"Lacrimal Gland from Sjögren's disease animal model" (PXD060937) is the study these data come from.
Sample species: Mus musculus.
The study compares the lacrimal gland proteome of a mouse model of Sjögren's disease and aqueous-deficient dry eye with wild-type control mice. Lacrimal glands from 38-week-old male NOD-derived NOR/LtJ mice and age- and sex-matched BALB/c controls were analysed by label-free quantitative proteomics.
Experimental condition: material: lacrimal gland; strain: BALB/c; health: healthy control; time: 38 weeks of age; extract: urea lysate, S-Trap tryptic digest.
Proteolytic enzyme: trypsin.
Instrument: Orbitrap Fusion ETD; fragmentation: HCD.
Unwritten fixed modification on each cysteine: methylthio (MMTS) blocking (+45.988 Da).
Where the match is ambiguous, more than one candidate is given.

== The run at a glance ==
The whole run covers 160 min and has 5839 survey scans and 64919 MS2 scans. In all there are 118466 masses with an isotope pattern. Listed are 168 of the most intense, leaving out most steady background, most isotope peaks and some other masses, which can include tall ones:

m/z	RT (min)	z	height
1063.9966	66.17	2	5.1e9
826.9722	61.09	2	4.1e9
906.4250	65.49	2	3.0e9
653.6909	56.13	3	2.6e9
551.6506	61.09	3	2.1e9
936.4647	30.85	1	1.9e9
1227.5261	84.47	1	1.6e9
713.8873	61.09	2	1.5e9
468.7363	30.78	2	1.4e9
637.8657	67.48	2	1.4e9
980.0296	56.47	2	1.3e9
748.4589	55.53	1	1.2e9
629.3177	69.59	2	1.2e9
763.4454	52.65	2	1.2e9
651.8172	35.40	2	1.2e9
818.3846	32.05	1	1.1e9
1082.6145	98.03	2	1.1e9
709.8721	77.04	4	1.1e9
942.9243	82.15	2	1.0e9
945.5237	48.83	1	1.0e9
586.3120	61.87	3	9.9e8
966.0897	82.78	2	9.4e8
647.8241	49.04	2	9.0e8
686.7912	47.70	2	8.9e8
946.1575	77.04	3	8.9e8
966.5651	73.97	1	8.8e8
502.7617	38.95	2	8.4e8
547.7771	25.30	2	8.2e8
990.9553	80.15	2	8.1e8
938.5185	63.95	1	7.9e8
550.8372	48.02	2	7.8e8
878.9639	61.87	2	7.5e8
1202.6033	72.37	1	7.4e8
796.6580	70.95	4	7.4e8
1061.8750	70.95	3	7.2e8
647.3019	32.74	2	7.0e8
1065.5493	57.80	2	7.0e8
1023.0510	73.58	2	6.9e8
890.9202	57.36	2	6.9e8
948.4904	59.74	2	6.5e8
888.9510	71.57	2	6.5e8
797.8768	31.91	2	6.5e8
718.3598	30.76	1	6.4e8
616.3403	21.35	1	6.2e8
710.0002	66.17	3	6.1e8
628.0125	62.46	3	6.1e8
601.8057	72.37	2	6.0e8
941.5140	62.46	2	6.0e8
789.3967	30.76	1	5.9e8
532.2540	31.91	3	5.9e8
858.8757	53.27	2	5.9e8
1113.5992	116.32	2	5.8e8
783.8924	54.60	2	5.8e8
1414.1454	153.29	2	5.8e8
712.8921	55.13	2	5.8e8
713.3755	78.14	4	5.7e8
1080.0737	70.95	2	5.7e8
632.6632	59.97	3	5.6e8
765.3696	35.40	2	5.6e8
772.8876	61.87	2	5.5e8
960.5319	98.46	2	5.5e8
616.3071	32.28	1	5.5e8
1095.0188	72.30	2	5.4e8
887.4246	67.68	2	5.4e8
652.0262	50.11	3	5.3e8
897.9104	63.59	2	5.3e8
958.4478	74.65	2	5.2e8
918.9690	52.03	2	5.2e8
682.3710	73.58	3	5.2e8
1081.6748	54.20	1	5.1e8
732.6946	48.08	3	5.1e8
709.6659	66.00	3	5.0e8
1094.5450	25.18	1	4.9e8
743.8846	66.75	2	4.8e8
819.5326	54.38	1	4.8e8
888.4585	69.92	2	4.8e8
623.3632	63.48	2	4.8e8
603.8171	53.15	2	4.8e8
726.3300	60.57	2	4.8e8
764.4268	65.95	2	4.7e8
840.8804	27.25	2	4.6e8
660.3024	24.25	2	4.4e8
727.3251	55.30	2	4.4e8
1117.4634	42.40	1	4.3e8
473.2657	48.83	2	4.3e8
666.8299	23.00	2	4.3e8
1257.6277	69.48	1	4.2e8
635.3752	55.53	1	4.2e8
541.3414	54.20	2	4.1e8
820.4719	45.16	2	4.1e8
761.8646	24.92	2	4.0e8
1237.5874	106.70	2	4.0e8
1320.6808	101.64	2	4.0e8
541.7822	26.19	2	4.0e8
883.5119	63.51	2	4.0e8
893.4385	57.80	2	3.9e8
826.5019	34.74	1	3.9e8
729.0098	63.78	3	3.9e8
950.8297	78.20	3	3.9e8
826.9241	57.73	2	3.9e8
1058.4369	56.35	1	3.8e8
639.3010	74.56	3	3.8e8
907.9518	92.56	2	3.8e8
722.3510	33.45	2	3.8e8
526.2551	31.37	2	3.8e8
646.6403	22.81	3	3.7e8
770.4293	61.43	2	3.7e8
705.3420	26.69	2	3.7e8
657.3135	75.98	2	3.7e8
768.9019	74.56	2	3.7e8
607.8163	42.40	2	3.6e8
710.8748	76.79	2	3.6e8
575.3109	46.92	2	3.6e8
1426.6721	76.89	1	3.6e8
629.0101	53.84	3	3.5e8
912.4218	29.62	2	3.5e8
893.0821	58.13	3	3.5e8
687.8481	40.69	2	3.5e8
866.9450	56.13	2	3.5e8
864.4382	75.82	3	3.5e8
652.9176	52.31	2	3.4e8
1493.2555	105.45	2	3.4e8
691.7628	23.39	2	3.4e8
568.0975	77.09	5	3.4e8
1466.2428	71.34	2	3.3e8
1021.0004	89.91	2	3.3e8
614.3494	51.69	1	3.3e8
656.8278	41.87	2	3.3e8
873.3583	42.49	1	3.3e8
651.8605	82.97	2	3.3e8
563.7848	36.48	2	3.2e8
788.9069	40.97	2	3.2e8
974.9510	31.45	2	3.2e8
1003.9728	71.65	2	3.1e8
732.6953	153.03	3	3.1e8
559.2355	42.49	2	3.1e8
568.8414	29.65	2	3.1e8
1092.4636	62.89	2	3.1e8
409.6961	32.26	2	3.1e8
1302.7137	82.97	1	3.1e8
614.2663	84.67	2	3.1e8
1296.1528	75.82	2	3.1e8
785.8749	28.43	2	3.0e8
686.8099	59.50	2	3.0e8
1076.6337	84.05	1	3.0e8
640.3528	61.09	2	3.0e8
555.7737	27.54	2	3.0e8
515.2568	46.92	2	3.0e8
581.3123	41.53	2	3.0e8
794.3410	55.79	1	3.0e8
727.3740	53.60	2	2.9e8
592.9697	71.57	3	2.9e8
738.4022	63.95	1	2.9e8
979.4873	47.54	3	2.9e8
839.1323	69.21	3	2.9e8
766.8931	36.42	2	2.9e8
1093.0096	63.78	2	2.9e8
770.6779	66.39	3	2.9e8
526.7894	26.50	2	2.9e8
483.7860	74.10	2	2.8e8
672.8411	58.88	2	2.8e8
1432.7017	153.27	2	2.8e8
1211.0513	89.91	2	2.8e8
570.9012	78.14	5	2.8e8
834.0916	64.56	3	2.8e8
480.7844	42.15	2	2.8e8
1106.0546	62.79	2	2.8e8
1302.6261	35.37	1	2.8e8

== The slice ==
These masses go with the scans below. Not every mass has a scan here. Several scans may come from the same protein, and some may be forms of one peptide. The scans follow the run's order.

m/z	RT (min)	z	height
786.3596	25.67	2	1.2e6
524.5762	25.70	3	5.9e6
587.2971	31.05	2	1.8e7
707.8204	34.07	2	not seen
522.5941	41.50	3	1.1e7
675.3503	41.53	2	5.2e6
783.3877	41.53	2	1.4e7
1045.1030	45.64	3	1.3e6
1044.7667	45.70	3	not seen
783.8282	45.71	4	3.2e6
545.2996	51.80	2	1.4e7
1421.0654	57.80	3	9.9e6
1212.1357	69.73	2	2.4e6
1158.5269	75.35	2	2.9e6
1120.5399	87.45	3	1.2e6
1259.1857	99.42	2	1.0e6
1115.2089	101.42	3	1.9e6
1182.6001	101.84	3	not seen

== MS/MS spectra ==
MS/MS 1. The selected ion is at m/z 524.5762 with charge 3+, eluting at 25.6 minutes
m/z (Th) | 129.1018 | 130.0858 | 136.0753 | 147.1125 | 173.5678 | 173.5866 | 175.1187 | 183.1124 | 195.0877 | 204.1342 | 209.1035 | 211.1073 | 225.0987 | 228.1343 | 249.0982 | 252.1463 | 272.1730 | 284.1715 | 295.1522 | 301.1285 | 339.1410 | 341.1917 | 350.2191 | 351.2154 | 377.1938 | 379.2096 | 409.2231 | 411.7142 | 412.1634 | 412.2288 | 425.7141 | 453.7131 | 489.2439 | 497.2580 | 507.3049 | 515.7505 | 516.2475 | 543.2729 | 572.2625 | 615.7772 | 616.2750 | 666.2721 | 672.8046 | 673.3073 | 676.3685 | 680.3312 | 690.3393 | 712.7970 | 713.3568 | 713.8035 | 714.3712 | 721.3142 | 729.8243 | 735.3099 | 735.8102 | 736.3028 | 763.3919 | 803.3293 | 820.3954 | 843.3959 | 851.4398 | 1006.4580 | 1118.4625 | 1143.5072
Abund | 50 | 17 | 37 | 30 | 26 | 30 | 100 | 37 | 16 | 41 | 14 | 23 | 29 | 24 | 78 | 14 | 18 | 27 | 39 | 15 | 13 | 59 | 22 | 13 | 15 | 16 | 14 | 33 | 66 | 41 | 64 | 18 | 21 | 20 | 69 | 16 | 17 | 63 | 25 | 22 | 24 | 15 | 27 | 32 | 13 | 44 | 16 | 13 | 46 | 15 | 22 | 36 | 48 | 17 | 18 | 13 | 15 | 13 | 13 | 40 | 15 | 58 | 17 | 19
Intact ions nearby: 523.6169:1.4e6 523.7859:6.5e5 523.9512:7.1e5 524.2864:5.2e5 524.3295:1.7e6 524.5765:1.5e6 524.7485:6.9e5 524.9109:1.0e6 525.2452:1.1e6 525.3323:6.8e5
Sequences that fit:
1. LNNSHYYHMAHGK (near certain)
Protein: Dihydrolipoyl dehydrogenase, mitochondrial (Dld, O08749)
Ions assigned:
129.1018 y1-H2O
130.0858 y1-NH3
136.0753 imm Y
147.1125 y1
204.1342 y2
211.1073 b2-NH3
228.1343 b2
339.1410 int NSH
341.1917 y3
412.2288 y4
543.2729 y5
572.2625 y9(2+)
615.7772 y10(2+)
616.2750 b10(2+)
672.8046 y11(2+)
673.3073 y11(2+)+i
680.3312 y6
721.3142 y12-NH3(2+)
729.8243 y12(2+)
843.3959 y7
1006.4580 y8
1143.5072 y9

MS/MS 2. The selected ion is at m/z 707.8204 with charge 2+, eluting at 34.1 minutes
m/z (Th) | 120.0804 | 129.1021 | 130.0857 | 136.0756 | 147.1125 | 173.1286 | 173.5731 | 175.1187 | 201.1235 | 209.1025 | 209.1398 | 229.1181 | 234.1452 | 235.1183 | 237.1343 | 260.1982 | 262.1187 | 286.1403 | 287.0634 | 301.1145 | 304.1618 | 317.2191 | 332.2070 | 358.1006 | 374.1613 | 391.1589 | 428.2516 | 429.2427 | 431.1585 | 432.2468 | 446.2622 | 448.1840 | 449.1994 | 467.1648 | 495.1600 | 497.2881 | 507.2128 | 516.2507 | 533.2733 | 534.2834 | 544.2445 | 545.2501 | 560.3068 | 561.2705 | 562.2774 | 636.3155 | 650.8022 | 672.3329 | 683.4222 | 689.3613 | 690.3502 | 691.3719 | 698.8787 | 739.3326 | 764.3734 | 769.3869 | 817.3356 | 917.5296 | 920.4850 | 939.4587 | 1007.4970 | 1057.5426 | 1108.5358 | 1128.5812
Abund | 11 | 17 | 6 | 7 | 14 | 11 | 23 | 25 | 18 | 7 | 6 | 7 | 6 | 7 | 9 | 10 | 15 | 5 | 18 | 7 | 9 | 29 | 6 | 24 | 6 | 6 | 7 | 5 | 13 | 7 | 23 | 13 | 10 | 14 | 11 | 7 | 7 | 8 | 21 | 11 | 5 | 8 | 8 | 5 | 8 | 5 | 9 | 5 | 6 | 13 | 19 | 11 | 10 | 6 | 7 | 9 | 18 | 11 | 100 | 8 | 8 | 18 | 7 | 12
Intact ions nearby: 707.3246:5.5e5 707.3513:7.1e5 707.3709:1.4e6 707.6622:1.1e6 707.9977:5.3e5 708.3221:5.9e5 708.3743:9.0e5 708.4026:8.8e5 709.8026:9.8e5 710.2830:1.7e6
Sequences that fit:
1. CHAHPTLSEAFR (likely)
Protein: Dihydrolipoyl dehydrogenase, mitochondrial (Dld, O08749), if the peptide is right
Ions assigned:
120.0804 imm F
175.1187 y1
287.0634 b2
358.1006 b3
467.1648 a4
495.1600 b4
920.4850 y8
1057.5426 y9
1128.5812 y10

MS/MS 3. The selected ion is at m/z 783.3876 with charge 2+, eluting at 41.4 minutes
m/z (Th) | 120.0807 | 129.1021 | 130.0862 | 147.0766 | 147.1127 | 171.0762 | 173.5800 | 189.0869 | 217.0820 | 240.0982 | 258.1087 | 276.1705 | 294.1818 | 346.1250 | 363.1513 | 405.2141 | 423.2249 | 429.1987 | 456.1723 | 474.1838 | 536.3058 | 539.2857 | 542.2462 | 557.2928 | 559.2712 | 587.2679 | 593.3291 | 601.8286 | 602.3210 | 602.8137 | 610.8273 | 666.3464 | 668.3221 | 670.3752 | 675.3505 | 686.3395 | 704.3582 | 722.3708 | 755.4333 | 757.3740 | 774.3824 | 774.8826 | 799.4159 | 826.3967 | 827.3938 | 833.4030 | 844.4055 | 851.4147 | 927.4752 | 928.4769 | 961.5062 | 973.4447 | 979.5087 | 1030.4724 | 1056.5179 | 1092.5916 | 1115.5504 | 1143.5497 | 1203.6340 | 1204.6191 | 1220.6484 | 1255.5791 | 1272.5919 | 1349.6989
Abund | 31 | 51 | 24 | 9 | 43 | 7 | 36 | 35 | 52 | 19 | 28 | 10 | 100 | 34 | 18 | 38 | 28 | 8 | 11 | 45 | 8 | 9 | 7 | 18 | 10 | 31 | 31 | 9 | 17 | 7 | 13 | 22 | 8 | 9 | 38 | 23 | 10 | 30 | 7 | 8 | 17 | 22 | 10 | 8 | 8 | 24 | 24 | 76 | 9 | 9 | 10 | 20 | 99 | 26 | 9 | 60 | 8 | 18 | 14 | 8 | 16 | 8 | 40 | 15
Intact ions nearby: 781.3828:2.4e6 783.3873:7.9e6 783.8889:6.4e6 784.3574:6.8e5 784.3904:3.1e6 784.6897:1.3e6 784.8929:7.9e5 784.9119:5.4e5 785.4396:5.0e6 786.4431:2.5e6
Sequences that fit:
1. SEEQLKEEGIEFK (near certain)
Protein: Dihydrolipoyl dehydrogenase, mitochondrial (Dld, O08749)
Ions assigned:
120.0807 imm F
129.1021 y1-H2O
130.0862 y1-NH3
147.1127 y1
189.0869 a2
217.0820 b2
240.0982 int EQ-H2O
258.1087 int EQ
276.1705 y2-H2O
294.1818 y2
346.1250 b3
405.2141 y3-H2O
423.2249 y3
429.1987 int EEGI
456.1723 b4-H2O
474.1838 b4
536.3058 y4
559.2712 a5
587.2679 b5
593.3291 y5
601.8286 y10-H2O(2+)
602.3210 y10-NH3(2+)
610.8273 y10(2+)
666.3464 y11-H2O(2+)
675.3505 y11(2+)
704.3582 y6-H2O
722.3708 y6
774.3824 precursor-H2O(2+)
774.8826 precursor-NH3(2+)
826.3967 b7-H2O
827.3938 b7-H2O+i
833.4030 y7-H2O
844.4055 b7
851.4147 y7
961.5062 y8-H2O
973.4447 b8
979.5087 y8
1030.4724 b9
1092.5916 y9
1115.5504 a10
1143.5497 b10
1203.6340 y10-NH3
1220.6484 y10
1255.5791 b11-NH3
1272.5919 b11
1349.6989 y11

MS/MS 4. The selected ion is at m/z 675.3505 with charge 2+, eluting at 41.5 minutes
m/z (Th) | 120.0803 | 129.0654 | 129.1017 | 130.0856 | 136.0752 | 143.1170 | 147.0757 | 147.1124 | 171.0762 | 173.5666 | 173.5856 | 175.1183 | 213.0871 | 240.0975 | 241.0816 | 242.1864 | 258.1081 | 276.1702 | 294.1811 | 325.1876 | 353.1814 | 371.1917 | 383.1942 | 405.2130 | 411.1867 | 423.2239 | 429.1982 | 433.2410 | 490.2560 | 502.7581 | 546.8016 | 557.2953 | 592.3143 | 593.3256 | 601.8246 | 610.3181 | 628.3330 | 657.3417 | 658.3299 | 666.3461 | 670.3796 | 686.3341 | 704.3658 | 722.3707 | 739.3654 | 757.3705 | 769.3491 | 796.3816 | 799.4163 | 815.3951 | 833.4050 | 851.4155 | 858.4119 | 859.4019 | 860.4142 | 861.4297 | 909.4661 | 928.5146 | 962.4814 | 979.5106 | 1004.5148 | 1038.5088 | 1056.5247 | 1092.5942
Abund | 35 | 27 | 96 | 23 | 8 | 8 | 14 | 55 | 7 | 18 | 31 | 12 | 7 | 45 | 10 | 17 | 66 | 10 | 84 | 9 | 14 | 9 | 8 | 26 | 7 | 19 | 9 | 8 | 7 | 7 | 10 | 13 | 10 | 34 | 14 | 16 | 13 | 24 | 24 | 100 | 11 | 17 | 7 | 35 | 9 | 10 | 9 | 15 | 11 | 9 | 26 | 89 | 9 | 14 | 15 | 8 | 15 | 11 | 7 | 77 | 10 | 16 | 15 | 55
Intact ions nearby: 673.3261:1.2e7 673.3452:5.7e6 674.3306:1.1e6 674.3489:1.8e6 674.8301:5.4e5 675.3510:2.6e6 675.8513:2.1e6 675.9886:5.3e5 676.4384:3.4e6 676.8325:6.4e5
Compared with scan 3, this peptide measures about 216.07 Da lighter. The two peak together, so the shorter may have broken off the longer in the ion source. Shared peaks include that scan's y1, y2, y3, y5, y6, y7, y8 and y9. Shifted by that mass: that scan's b4 to 258.1081 (b2 here), b5 to 371.1917 (b3 here), b7 to 628.3330 (b5 here), b8 to 757.3705 (b6 here), b11 to 1056.5247 (b9 here).
Sequences that fit:
1. EQLKEEGIEFK (near certain)
Protein: Dihydrolipoyl dehydrogenase, mitochondrial (Dld, O08749)
Ions assigned:
120.0803 imm F
129.1017 y1-H2O
130.0856 y1-NH3
147.1124 y1
240.0975 b2-H2O
241.0816 b2-NH3
242.1864 int LK
258.1081 b2
276.1702 y2-H2O
294.1811 y2
353.1814 b3-H2O
371.1917 b3
405.2130 y3-H2O
423.2239 y3
429.1982 int EEGI
490.2560 y8(2+)
546.8016 y9(2+)
593.3256 y5
601.8246 y10-H2O(2+)
610.3181 b5-H2O
628.3330 b5
666.3461 precursor-H2O(2+)
704.3658 y6-H2O
722.3707 y6
739.3654 b6-H2O
757.3705 b6
796.3816 b7-H2O
833.4050 y7-H2O
851.4155 y7
909.4661 b8-H2O
962.4814 y8-NH3
979.5106 y8
1038.5088 b9-H2O
1056.5247 b9
1092.5942 y9

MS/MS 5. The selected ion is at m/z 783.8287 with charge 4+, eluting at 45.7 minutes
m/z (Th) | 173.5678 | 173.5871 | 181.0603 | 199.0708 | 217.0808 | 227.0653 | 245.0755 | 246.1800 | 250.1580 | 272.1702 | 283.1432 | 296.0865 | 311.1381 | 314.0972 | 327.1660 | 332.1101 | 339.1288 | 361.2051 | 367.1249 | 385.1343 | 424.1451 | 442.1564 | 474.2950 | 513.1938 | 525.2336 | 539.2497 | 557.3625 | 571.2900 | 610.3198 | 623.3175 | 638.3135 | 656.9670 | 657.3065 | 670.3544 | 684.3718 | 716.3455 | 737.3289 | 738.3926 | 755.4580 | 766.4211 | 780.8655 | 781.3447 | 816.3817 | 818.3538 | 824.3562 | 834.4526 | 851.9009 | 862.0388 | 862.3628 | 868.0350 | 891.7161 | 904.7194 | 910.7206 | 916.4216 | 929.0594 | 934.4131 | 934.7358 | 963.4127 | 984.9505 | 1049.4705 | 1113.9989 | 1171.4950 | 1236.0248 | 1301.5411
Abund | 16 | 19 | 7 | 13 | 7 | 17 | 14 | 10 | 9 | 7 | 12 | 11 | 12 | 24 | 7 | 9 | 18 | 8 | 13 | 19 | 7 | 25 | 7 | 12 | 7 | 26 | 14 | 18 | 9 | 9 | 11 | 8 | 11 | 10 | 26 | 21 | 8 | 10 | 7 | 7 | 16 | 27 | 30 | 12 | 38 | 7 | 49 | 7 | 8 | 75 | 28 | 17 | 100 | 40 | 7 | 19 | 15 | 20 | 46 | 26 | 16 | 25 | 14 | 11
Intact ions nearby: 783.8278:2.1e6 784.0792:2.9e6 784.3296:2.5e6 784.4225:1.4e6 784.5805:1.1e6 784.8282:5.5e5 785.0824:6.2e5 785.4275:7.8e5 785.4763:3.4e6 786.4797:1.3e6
Sequences that fit:
1. EDSAGAMEDEEHEAAEGEQESATTEARPR (near certain)
Protein: DnaJ homolog subfamily C member 1 (Dnajc1, Q61712)
Ions assigned:
217.0808 a2
227.0653 b2-H2O
245.0755 b2
250.1580 y4(2+)
272.1702 y2
314.0972 b3-H2O
332.1101 b3
385.1343 b4-H2O
442.1564 b5-H2O
513.1938 b6-H2O
623.3175 y11(2+)
656.9670 y18(3+)
657.3065 y18(3+)+i
716.3455 y13(2+)
780.8655 y14(2+)
781.3447 y21(3+)
816.3817 y15(2+)
824.3562 y22(3+)
851.9009 y16(2+)
868.0350 y23(3+)
891.7161 y24(3+)
910.7206 y25(3+)
916.4216 y17(2+)
934.4131 y26(3+)
963.4127 y27(3+)
984.9505 y18(2+)
1049.4705 y19(2+)
1113.9989 y20(2+)
1171.4950 y21(2+)
1236.0248 y22(2+)
1301.5411 y23(2+)

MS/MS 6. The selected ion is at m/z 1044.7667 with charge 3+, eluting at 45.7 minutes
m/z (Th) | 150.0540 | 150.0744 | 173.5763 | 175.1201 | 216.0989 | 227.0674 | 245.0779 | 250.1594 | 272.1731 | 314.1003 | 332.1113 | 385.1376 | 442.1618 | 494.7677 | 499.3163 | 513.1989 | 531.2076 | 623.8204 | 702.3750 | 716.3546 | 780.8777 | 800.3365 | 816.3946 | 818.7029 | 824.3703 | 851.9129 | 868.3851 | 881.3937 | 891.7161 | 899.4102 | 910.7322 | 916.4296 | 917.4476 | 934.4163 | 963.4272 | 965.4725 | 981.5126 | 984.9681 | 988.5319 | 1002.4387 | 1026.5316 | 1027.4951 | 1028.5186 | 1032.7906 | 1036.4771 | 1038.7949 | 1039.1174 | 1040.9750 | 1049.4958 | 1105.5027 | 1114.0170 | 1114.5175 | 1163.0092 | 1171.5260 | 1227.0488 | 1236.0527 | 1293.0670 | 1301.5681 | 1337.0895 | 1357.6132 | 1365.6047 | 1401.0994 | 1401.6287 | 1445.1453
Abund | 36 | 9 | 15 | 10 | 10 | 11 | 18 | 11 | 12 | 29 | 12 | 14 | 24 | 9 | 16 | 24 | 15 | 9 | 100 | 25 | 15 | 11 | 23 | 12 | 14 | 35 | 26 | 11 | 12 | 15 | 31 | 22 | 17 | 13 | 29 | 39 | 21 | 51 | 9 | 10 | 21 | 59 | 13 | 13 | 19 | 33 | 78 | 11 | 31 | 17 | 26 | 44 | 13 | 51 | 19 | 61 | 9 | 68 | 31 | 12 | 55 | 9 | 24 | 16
Same neutral mass as scan 5, at another charge and at about the same time. Recurring here: that scan's y15(2+), y16(2+), y17(2+), y18(2+), y20(2+), y23(2+), y26(3+) and y27(3+).
Sequences that fit:
1. EDSAGAMEDEEHEAAEGEQESATTEARPR (near certain)
Protein: DnaJ homolog subfamily C member 1 (Dnajc1, Q61712)
Ions assigned:
175.1201 y1
216.0989 int SAG
227.0674 b2-H2O
245.0779 b2
250.1594 y4(2+)
272.1731 y2
314.1003 b3-H2O
332.1113 b3
385.1376 b4-H2O
442.1618 b5-H2O
494.7677 y9(2+)
499.3163 y4
513.1989 b6-H2O
531.2076 b6
716.3546 y13(2+)
780.8777 y14(2+)
816.3946 y15(2+)
851.9129 y16(2+)
916.4296 y17(2+)
934.4163 y26(3+)
963.4272 y27(3+)
984.9681 y18(2+)
988.5319 y9
1038.7949 precursor-H2O(3+)
1039.1174 precursor-NH3(3+)
1040.9750 y19-NH3(2+)
1049.4958 y19(2+)
1105.5027 y20-NH3(2+)
1114.0170 y20(2+)
1114.5175 y20(2+)+i
1163.0092 y21-NH3(2+)
1171.5260 y21(2+)
1227.0488 y22-H2O(2+)
1236.0527 y22(2+)
1293.0670 y23-NH3(2+)
1301.5681 y23(2+)
1337.0895 y24(2+)
1357.6132 y12-NH3
1365.6047 y25(2+)
1401.0994 y26(2+)

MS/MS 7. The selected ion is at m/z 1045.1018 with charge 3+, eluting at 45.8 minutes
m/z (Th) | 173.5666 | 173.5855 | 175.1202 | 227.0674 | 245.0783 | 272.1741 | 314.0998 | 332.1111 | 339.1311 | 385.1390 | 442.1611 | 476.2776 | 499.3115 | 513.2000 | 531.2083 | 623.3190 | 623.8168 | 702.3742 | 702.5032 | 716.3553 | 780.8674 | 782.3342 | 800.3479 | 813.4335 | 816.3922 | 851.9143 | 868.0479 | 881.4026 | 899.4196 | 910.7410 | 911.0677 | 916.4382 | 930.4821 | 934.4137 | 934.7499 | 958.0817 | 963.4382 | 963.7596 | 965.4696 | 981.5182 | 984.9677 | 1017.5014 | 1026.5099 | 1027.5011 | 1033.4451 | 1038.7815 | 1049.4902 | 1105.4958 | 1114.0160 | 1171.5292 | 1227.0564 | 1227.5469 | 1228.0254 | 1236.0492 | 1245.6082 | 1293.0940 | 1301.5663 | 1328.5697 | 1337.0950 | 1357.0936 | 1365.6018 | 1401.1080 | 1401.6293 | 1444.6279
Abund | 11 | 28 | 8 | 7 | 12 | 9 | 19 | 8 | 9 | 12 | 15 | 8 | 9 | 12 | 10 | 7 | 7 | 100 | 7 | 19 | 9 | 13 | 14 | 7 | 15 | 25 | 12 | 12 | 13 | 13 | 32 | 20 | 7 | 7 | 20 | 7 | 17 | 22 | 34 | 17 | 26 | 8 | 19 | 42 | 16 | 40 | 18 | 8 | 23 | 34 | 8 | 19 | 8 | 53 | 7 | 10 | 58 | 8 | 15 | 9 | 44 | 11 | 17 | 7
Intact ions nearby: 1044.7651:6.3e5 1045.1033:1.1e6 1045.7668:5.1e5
Sequences that fit:
1. EDSAGAMEDEEHEAAEGEQESATTEARPR at M+1 (near certain)
Protein: DnaJ homolog subfamily C member 1 (Dnajc1, Q61712)
Ions assigned:
175.1202 y1
227.0674 b2-H2O
245.0783 b2
272.1741 y2
314.0998 b3-H2O
332.1111 b3
385.1390 b4-H2O
442.1611 b5-H2O
499.3115 y4
513.2000 b6-H2O
531.2083 b6
623.3190 y11(2+)
623.8168 y11(2+)+i
716.3553 y13(2+)
780.8674 y14(2+)
813.4335 y7-NH3
816.3922 y15(2+)
851.9143 y16(2+)
916.4382 y17(2+)
934.4137 y26(3+)
934.7499 y26(3+)+i
984.9677 y18(2+)
1038.7815 precursor-H2O(3+)
1049.4902 y19(2+)
1105.4958 y20-NH3(2+)
1114.0160 y20(2+)
1171.5292 y21(2+)
1227.0564 y22-H2O(2+)
1227.5469 y22-NH3(2+)
1236.0492 y22(2+)
1245.6082 y11
1301.5663 y23(2+)
1328.5697 y24-NH3(2+)
1337.0950 y24(2+)
1357.0936 y25-NH3(2+)
1365.6018 y25(2+)
1401.1080 y26(2+)
1444.6279 y27(2+)

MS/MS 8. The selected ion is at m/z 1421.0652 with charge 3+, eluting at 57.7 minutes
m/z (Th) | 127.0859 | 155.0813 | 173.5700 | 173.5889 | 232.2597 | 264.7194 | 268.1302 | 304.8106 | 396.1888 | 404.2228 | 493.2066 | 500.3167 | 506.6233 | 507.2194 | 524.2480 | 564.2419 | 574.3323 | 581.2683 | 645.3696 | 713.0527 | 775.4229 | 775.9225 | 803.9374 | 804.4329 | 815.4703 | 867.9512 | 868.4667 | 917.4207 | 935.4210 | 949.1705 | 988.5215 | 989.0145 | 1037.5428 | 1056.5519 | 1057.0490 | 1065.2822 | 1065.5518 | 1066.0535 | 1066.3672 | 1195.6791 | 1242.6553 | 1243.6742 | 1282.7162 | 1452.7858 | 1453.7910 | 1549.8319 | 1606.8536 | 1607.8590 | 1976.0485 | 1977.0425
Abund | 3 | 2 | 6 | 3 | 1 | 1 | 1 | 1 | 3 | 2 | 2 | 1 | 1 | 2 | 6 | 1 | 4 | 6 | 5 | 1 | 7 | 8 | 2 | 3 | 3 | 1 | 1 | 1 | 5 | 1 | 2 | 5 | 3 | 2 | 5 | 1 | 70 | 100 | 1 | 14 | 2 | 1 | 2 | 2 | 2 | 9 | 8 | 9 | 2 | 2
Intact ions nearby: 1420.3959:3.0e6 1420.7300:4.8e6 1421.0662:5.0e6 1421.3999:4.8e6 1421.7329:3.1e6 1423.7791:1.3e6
Sequences that fit: unknown

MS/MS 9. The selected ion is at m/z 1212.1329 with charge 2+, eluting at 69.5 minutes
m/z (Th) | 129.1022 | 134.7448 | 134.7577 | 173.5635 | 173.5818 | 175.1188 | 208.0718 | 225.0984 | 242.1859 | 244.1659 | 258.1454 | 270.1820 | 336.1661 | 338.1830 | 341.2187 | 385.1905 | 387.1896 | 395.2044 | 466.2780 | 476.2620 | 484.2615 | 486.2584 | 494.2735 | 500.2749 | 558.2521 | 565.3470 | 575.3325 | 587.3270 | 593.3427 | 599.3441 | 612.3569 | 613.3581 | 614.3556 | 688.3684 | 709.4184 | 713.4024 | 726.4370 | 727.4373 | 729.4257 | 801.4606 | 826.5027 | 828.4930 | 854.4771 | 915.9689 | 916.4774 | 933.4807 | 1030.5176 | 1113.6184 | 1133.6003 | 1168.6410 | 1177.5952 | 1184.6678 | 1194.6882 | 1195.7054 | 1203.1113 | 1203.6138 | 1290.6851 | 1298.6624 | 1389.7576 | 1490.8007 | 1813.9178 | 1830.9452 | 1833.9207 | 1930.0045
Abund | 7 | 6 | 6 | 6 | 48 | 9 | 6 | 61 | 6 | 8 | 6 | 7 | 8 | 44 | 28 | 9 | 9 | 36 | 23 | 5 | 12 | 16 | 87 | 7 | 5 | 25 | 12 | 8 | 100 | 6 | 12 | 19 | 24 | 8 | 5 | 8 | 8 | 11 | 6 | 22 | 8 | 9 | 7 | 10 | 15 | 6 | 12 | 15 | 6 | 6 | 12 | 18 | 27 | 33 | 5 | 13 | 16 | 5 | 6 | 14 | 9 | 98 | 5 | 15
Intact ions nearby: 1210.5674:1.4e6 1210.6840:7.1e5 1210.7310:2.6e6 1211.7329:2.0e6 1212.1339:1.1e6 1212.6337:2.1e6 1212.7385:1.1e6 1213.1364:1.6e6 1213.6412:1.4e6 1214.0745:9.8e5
Sequences that fit:
1. SHIGVVPQDTVLFNDTIANNIR (near certain)
Protein: ATP-binding cassette sub-family B member 6 (Abcb6, Q9DC29)
Ions assigned:
175.1188 y1
225.0984 b2
270.1820 int IGV
338.1830 b3
395.2044 b4
466.2780 a5
476.2620 b5-H2O
494.2735 b5
565.3470 a6
575.3325 b6-H2O
587.3270 y5
593.3427 b6
688.3684 b13-H2O(2+)
801.4606 y7
915.9689 y16(2+)
916.4774 y8
933.4807 b9
1030.5176 y9
1133.6003 b11
1177.5952 y10
1203.6138 precursor-NH3(2+)
1290.6851 y11
1389.7576 y12
1490.8007 y13
1813.9178 y16-NH3
1830.9452 y16
1930.0045 y17

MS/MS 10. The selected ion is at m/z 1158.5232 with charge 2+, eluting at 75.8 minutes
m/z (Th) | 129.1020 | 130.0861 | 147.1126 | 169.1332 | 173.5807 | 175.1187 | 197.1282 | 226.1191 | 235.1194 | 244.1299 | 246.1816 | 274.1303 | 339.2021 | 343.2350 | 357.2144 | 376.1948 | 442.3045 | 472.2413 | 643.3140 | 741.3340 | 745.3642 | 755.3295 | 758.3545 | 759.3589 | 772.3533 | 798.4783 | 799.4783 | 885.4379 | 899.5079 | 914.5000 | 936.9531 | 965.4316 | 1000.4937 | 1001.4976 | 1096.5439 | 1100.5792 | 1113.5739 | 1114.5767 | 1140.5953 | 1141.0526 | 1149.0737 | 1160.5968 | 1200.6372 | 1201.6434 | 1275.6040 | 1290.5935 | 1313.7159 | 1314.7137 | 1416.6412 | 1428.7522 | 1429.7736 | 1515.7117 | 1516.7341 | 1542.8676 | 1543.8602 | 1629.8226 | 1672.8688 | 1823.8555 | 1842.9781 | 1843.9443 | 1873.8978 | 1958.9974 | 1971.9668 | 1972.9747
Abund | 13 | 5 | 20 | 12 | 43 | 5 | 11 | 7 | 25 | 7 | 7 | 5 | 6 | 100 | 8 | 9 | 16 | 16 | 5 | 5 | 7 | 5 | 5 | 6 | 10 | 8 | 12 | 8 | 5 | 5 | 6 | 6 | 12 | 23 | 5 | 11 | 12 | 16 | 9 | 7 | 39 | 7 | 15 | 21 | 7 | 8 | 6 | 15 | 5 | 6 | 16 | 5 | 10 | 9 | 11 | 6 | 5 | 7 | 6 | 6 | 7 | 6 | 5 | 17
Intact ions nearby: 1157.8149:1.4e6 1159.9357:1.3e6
Sequences that fit: no confident match
Some peaks fit a peptide that may have been co-isolated: DKLDGNELDLSLSDLNEVPVK/2 at m/z 1157.09, with y1 147.1126, b2 244.1299, y2 246.1816, y3 343.2350, b3 357.2144, y4 442.3045, b4 472.2413, y13 1428.7522, b14 1515.7117

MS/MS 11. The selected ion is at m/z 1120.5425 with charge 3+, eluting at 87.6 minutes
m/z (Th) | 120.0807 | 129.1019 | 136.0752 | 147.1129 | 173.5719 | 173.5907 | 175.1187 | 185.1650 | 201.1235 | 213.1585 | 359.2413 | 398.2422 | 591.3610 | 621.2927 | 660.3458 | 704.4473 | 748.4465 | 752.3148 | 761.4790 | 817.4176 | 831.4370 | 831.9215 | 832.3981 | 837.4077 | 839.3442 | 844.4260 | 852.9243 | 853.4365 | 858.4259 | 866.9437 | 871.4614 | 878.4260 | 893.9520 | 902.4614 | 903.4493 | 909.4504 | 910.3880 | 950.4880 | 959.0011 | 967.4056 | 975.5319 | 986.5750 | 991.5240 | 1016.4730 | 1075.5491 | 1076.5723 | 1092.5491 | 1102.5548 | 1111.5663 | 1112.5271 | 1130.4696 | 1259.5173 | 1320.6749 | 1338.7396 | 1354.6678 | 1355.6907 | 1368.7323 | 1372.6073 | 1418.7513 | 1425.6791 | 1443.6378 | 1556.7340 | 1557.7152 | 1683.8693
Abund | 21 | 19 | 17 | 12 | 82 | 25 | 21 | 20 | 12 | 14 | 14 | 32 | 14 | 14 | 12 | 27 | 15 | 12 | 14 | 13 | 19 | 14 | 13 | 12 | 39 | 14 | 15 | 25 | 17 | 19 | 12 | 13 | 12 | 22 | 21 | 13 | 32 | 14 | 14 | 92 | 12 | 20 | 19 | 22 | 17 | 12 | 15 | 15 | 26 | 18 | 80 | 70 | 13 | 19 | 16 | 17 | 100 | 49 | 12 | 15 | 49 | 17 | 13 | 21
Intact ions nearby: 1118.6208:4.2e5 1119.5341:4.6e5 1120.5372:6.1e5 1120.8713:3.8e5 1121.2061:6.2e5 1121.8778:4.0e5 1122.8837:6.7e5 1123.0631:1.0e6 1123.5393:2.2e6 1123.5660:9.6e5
Sequences that fit:
1. VLGAHILGPGAGEM(ox)VNEAALALEYGASCEDIAR (near certain)
Protein: Dihydrolipoyl dehydrogenase, mitochondrial (Dld, O08749)
Ions assigned:
136.0752 imm Y
175.1187 y1
185.1650 a2
213.1585 b2
359.2413 y3
591.3610 b6
660.3458 b14(2+)
704.4473 b7
752.3148 y6
761.4790 b8
831.4370 b17(2+)
839.3442 y7
858.4259 b18-NH3(2+)
866.9437 b18(2+)
893.9520 b19-NH3(2+)
902.4614 b19(2+)
910.3880 y8
950.4880 b20-NH3(2+)
959.0011 b20(2+)
967.4056 y9
986.5750 b11
1130.4696 y10
1259.5173 y11
1372.6073 y12
1418.7513 b15
1443.6378 y13
1556.7340 y14
1557.7152 b31(2+)

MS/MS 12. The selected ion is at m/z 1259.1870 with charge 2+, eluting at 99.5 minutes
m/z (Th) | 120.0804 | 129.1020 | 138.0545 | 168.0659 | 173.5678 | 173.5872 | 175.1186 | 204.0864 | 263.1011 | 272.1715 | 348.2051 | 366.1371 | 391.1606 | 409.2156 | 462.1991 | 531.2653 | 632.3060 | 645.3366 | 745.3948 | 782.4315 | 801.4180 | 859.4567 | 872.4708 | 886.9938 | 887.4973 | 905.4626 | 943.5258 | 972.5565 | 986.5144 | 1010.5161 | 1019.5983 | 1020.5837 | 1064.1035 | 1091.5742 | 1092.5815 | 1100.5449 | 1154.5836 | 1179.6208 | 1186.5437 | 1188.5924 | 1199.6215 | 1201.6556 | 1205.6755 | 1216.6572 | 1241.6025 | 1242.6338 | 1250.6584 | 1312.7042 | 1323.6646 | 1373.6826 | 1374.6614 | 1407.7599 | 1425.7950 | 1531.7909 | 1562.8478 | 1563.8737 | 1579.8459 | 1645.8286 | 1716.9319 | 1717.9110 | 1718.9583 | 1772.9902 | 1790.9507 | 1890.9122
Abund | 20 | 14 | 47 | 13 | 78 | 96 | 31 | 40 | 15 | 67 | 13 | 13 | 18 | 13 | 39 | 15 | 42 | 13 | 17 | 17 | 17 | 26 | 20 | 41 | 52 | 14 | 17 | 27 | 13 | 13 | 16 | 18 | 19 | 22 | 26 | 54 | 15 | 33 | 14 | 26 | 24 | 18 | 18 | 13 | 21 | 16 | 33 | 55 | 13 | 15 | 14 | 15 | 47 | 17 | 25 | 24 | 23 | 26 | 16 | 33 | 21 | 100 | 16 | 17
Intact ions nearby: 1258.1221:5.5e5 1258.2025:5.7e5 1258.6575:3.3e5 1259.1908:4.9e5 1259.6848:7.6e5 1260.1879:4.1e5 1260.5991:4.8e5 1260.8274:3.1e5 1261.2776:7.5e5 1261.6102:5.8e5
Sequences that fit:
1. DFQALGLPLHLLVNNAGVMLEPR (near certain)
Protein: Polyprenol dehydrogenase (Dhrsx, Q8VBZ0)
Ions assigned:
120.0804 imm F
175.1186 y1
263.1011 b2
272.1715 y2
348.2051 int PLH
391.1606 b3
462.1991 b4
632.3060 b6
645.3366 y5
745.3948 b7
801.4180 y7
872.4708 y8
886.9938 y16(2+)
887.4973 b17(2+)
943.5258 y17(2+)
986.5144 y9
1019.5983 y19-H2O(2+)
1064.1035 y20(2+)
1092.5815 b10
1100.5449 y10
1199.6215 y11
1201.6556 y22(2+)
1205.6755 b11
1250.6584 precursor-NH3(2+)
1312.7042 y12
1407.7599 y13-H2O
1425.7950 y13
1562.8478 y14
1716.9319 b16
1772.9902 y16

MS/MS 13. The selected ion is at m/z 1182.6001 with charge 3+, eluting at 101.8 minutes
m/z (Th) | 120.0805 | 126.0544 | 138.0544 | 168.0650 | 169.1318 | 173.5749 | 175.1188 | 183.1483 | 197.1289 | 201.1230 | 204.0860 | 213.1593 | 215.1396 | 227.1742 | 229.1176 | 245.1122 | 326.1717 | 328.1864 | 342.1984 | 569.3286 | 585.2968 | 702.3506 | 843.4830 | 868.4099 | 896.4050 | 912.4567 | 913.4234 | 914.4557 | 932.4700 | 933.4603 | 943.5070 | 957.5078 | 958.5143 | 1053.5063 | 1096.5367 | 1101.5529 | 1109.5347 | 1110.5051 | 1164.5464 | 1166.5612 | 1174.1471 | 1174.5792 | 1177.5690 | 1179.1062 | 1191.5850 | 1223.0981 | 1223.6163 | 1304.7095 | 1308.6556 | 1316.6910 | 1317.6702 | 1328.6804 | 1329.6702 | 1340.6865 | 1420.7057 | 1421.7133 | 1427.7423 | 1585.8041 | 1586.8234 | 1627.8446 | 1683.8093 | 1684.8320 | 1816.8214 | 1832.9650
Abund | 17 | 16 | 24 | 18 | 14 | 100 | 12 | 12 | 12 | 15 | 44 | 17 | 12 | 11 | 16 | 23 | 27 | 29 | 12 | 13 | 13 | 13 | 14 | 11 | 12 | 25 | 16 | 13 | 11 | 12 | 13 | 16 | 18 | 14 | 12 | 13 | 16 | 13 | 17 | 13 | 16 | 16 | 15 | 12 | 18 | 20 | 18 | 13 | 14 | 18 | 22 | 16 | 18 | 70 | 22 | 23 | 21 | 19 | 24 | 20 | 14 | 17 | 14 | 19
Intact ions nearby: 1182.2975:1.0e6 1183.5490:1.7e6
Sequences that fit:
1. VLDINDNEPVFTQEVFVGSIEELSAAHTLVMK at M+1 (toss-up)
Protein: Desmoglein-2 (Dsg2, O55111), if the peptide is right
Ions assigned:
120.0805 imm F
213.1593 b2
328.1864 b3
896.4050 b8-NH3
913.4234 b8
957.5078 y9
958.5143 y9+i
1109.5347 b10
1316.6910 y24(2+)
1328.6804 y12
1585.8041 y15

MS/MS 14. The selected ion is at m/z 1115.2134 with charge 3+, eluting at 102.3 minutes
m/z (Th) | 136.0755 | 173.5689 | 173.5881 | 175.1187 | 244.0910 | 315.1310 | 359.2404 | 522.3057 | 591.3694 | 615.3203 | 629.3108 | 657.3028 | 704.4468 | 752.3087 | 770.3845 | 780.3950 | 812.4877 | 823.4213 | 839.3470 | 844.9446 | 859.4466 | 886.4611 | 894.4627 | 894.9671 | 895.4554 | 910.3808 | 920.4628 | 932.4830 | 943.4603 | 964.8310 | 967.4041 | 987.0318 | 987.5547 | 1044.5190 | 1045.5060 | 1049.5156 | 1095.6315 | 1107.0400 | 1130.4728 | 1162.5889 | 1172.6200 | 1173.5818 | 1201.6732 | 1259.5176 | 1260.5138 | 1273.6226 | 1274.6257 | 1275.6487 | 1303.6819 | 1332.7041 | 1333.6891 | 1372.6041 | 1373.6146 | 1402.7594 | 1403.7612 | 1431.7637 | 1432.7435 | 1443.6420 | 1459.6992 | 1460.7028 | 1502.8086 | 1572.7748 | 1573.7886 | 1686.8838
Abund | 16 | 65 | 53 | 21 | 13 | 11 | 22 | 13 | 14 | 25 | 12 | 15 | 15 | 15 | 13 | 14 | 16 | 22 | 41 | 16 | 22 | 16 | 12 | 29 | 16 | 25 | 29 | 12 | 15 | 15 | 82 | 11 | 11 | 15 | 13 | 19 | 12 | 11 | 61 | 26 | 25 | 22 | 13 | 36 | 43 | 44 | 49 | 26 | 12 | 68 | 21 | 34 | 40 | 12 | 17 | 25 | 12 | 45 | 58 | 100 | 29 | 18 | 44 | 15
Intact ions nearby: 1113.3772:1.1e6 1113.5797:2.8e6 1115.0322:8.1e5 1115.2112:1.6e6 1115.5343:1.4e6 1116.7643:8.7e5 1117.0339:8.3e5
Relative to scan 11, the neutral mass is about 15.99 Da lighter. Recurring here: that scan's y6, y7, y8, y9, y10, y11, y12 and y13. Moved by the same mass, divided by the ion's charge: scan 11's b15 to 1402.7594, b19(2+) to 894.4627.
Sequences that fit:
1. VLGAHILGPGAGEMVNEAALALEYGASCEDIAR (very likely)
Protein: Dihydrolipoyl dehydrogenase, mitochondrial (Dld, O08749)
Ions assigned:
136.0755 imm Y
175.1187 y1
315.1310 int NEA
359.2404 y3
522.3057 b12(2+)
591.3694 b6
704.4468 b7
752.3087 y6
823.4213 b17(2+)
839.3470 y7
894.4627 b19(2+)
910.3808 y8
967.4041 y9
1130.4728 y10
1172.6200 b13
1259.5176 y11
1260.5138 y11+i
1303.6819 b14
1372.6041 y12
1373.6146 y12+i
1402.7594 b15
1403.7612 b15+i
1443.6420 y13

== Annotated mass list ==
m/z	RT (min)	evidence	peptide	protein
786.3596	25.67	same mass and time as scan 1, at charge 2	LNNSHYYHMAHGK	Dld
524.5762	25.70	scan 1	LNNSHYYHMAHGK	Dld
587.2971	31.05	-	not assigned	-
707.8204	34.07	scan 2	CHAHPTLSEAFR (uncertain)	Dld, if the peptide is right
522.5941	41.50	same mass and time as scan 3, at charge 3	SEEQLKEEGIEFK	Dld
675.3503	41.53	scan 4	EQLKEEGIEFK	Dld
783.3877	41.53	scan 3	SEEQLKEEGIEFK	Dld
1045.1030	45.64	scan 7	EDSAGAMEDEEHEAAEGEQESATTEARPR at M+1	Dnajc1
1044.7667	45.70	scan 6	EDSAGAMEDEEHEAAEGEQESATTEARPR	Dnajc1
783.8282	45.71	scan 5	EDSAGAMEDEEHEAAEGEQESATTEARPR	Dnajc1
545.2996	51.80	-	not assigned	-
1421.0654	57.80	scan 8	not assigned	-
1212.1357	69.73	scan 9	SHIGVVPQDTVLFNDTIANNIR	Abcb6
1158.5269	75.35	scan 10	not assigned	-
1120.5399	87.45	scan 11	VLGAHILGPGAGEM(ox)VNEAALALEYGASCEDIAR	Dld
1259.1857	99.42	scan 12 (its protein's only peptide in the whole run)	DFQALGLPLHLLVNNAGVMLEPR	Dhrsx (rests on one peptide)
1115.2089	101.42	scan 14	VLGAHILGPGAGEMVNEAALALEYGASCEDIAR	Dld
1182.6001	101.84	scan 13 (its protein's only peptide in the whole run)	VLDINDNEPVFTQEVFVGSIEELSAAHTLVMK at M+1 (uncertain)	Dsg2, if the peptide is right (rests on one peptide)

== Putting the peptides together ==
- Scans 1, 3, 4, 11 and 14: 4 peptides of Dihydrolipoyl dehydrogenase, mitochondrial (Dld, O08749). These scans cover residues 92-104, 405-417 and 450-482 of its 509 residues. Scan 2 may belong here too.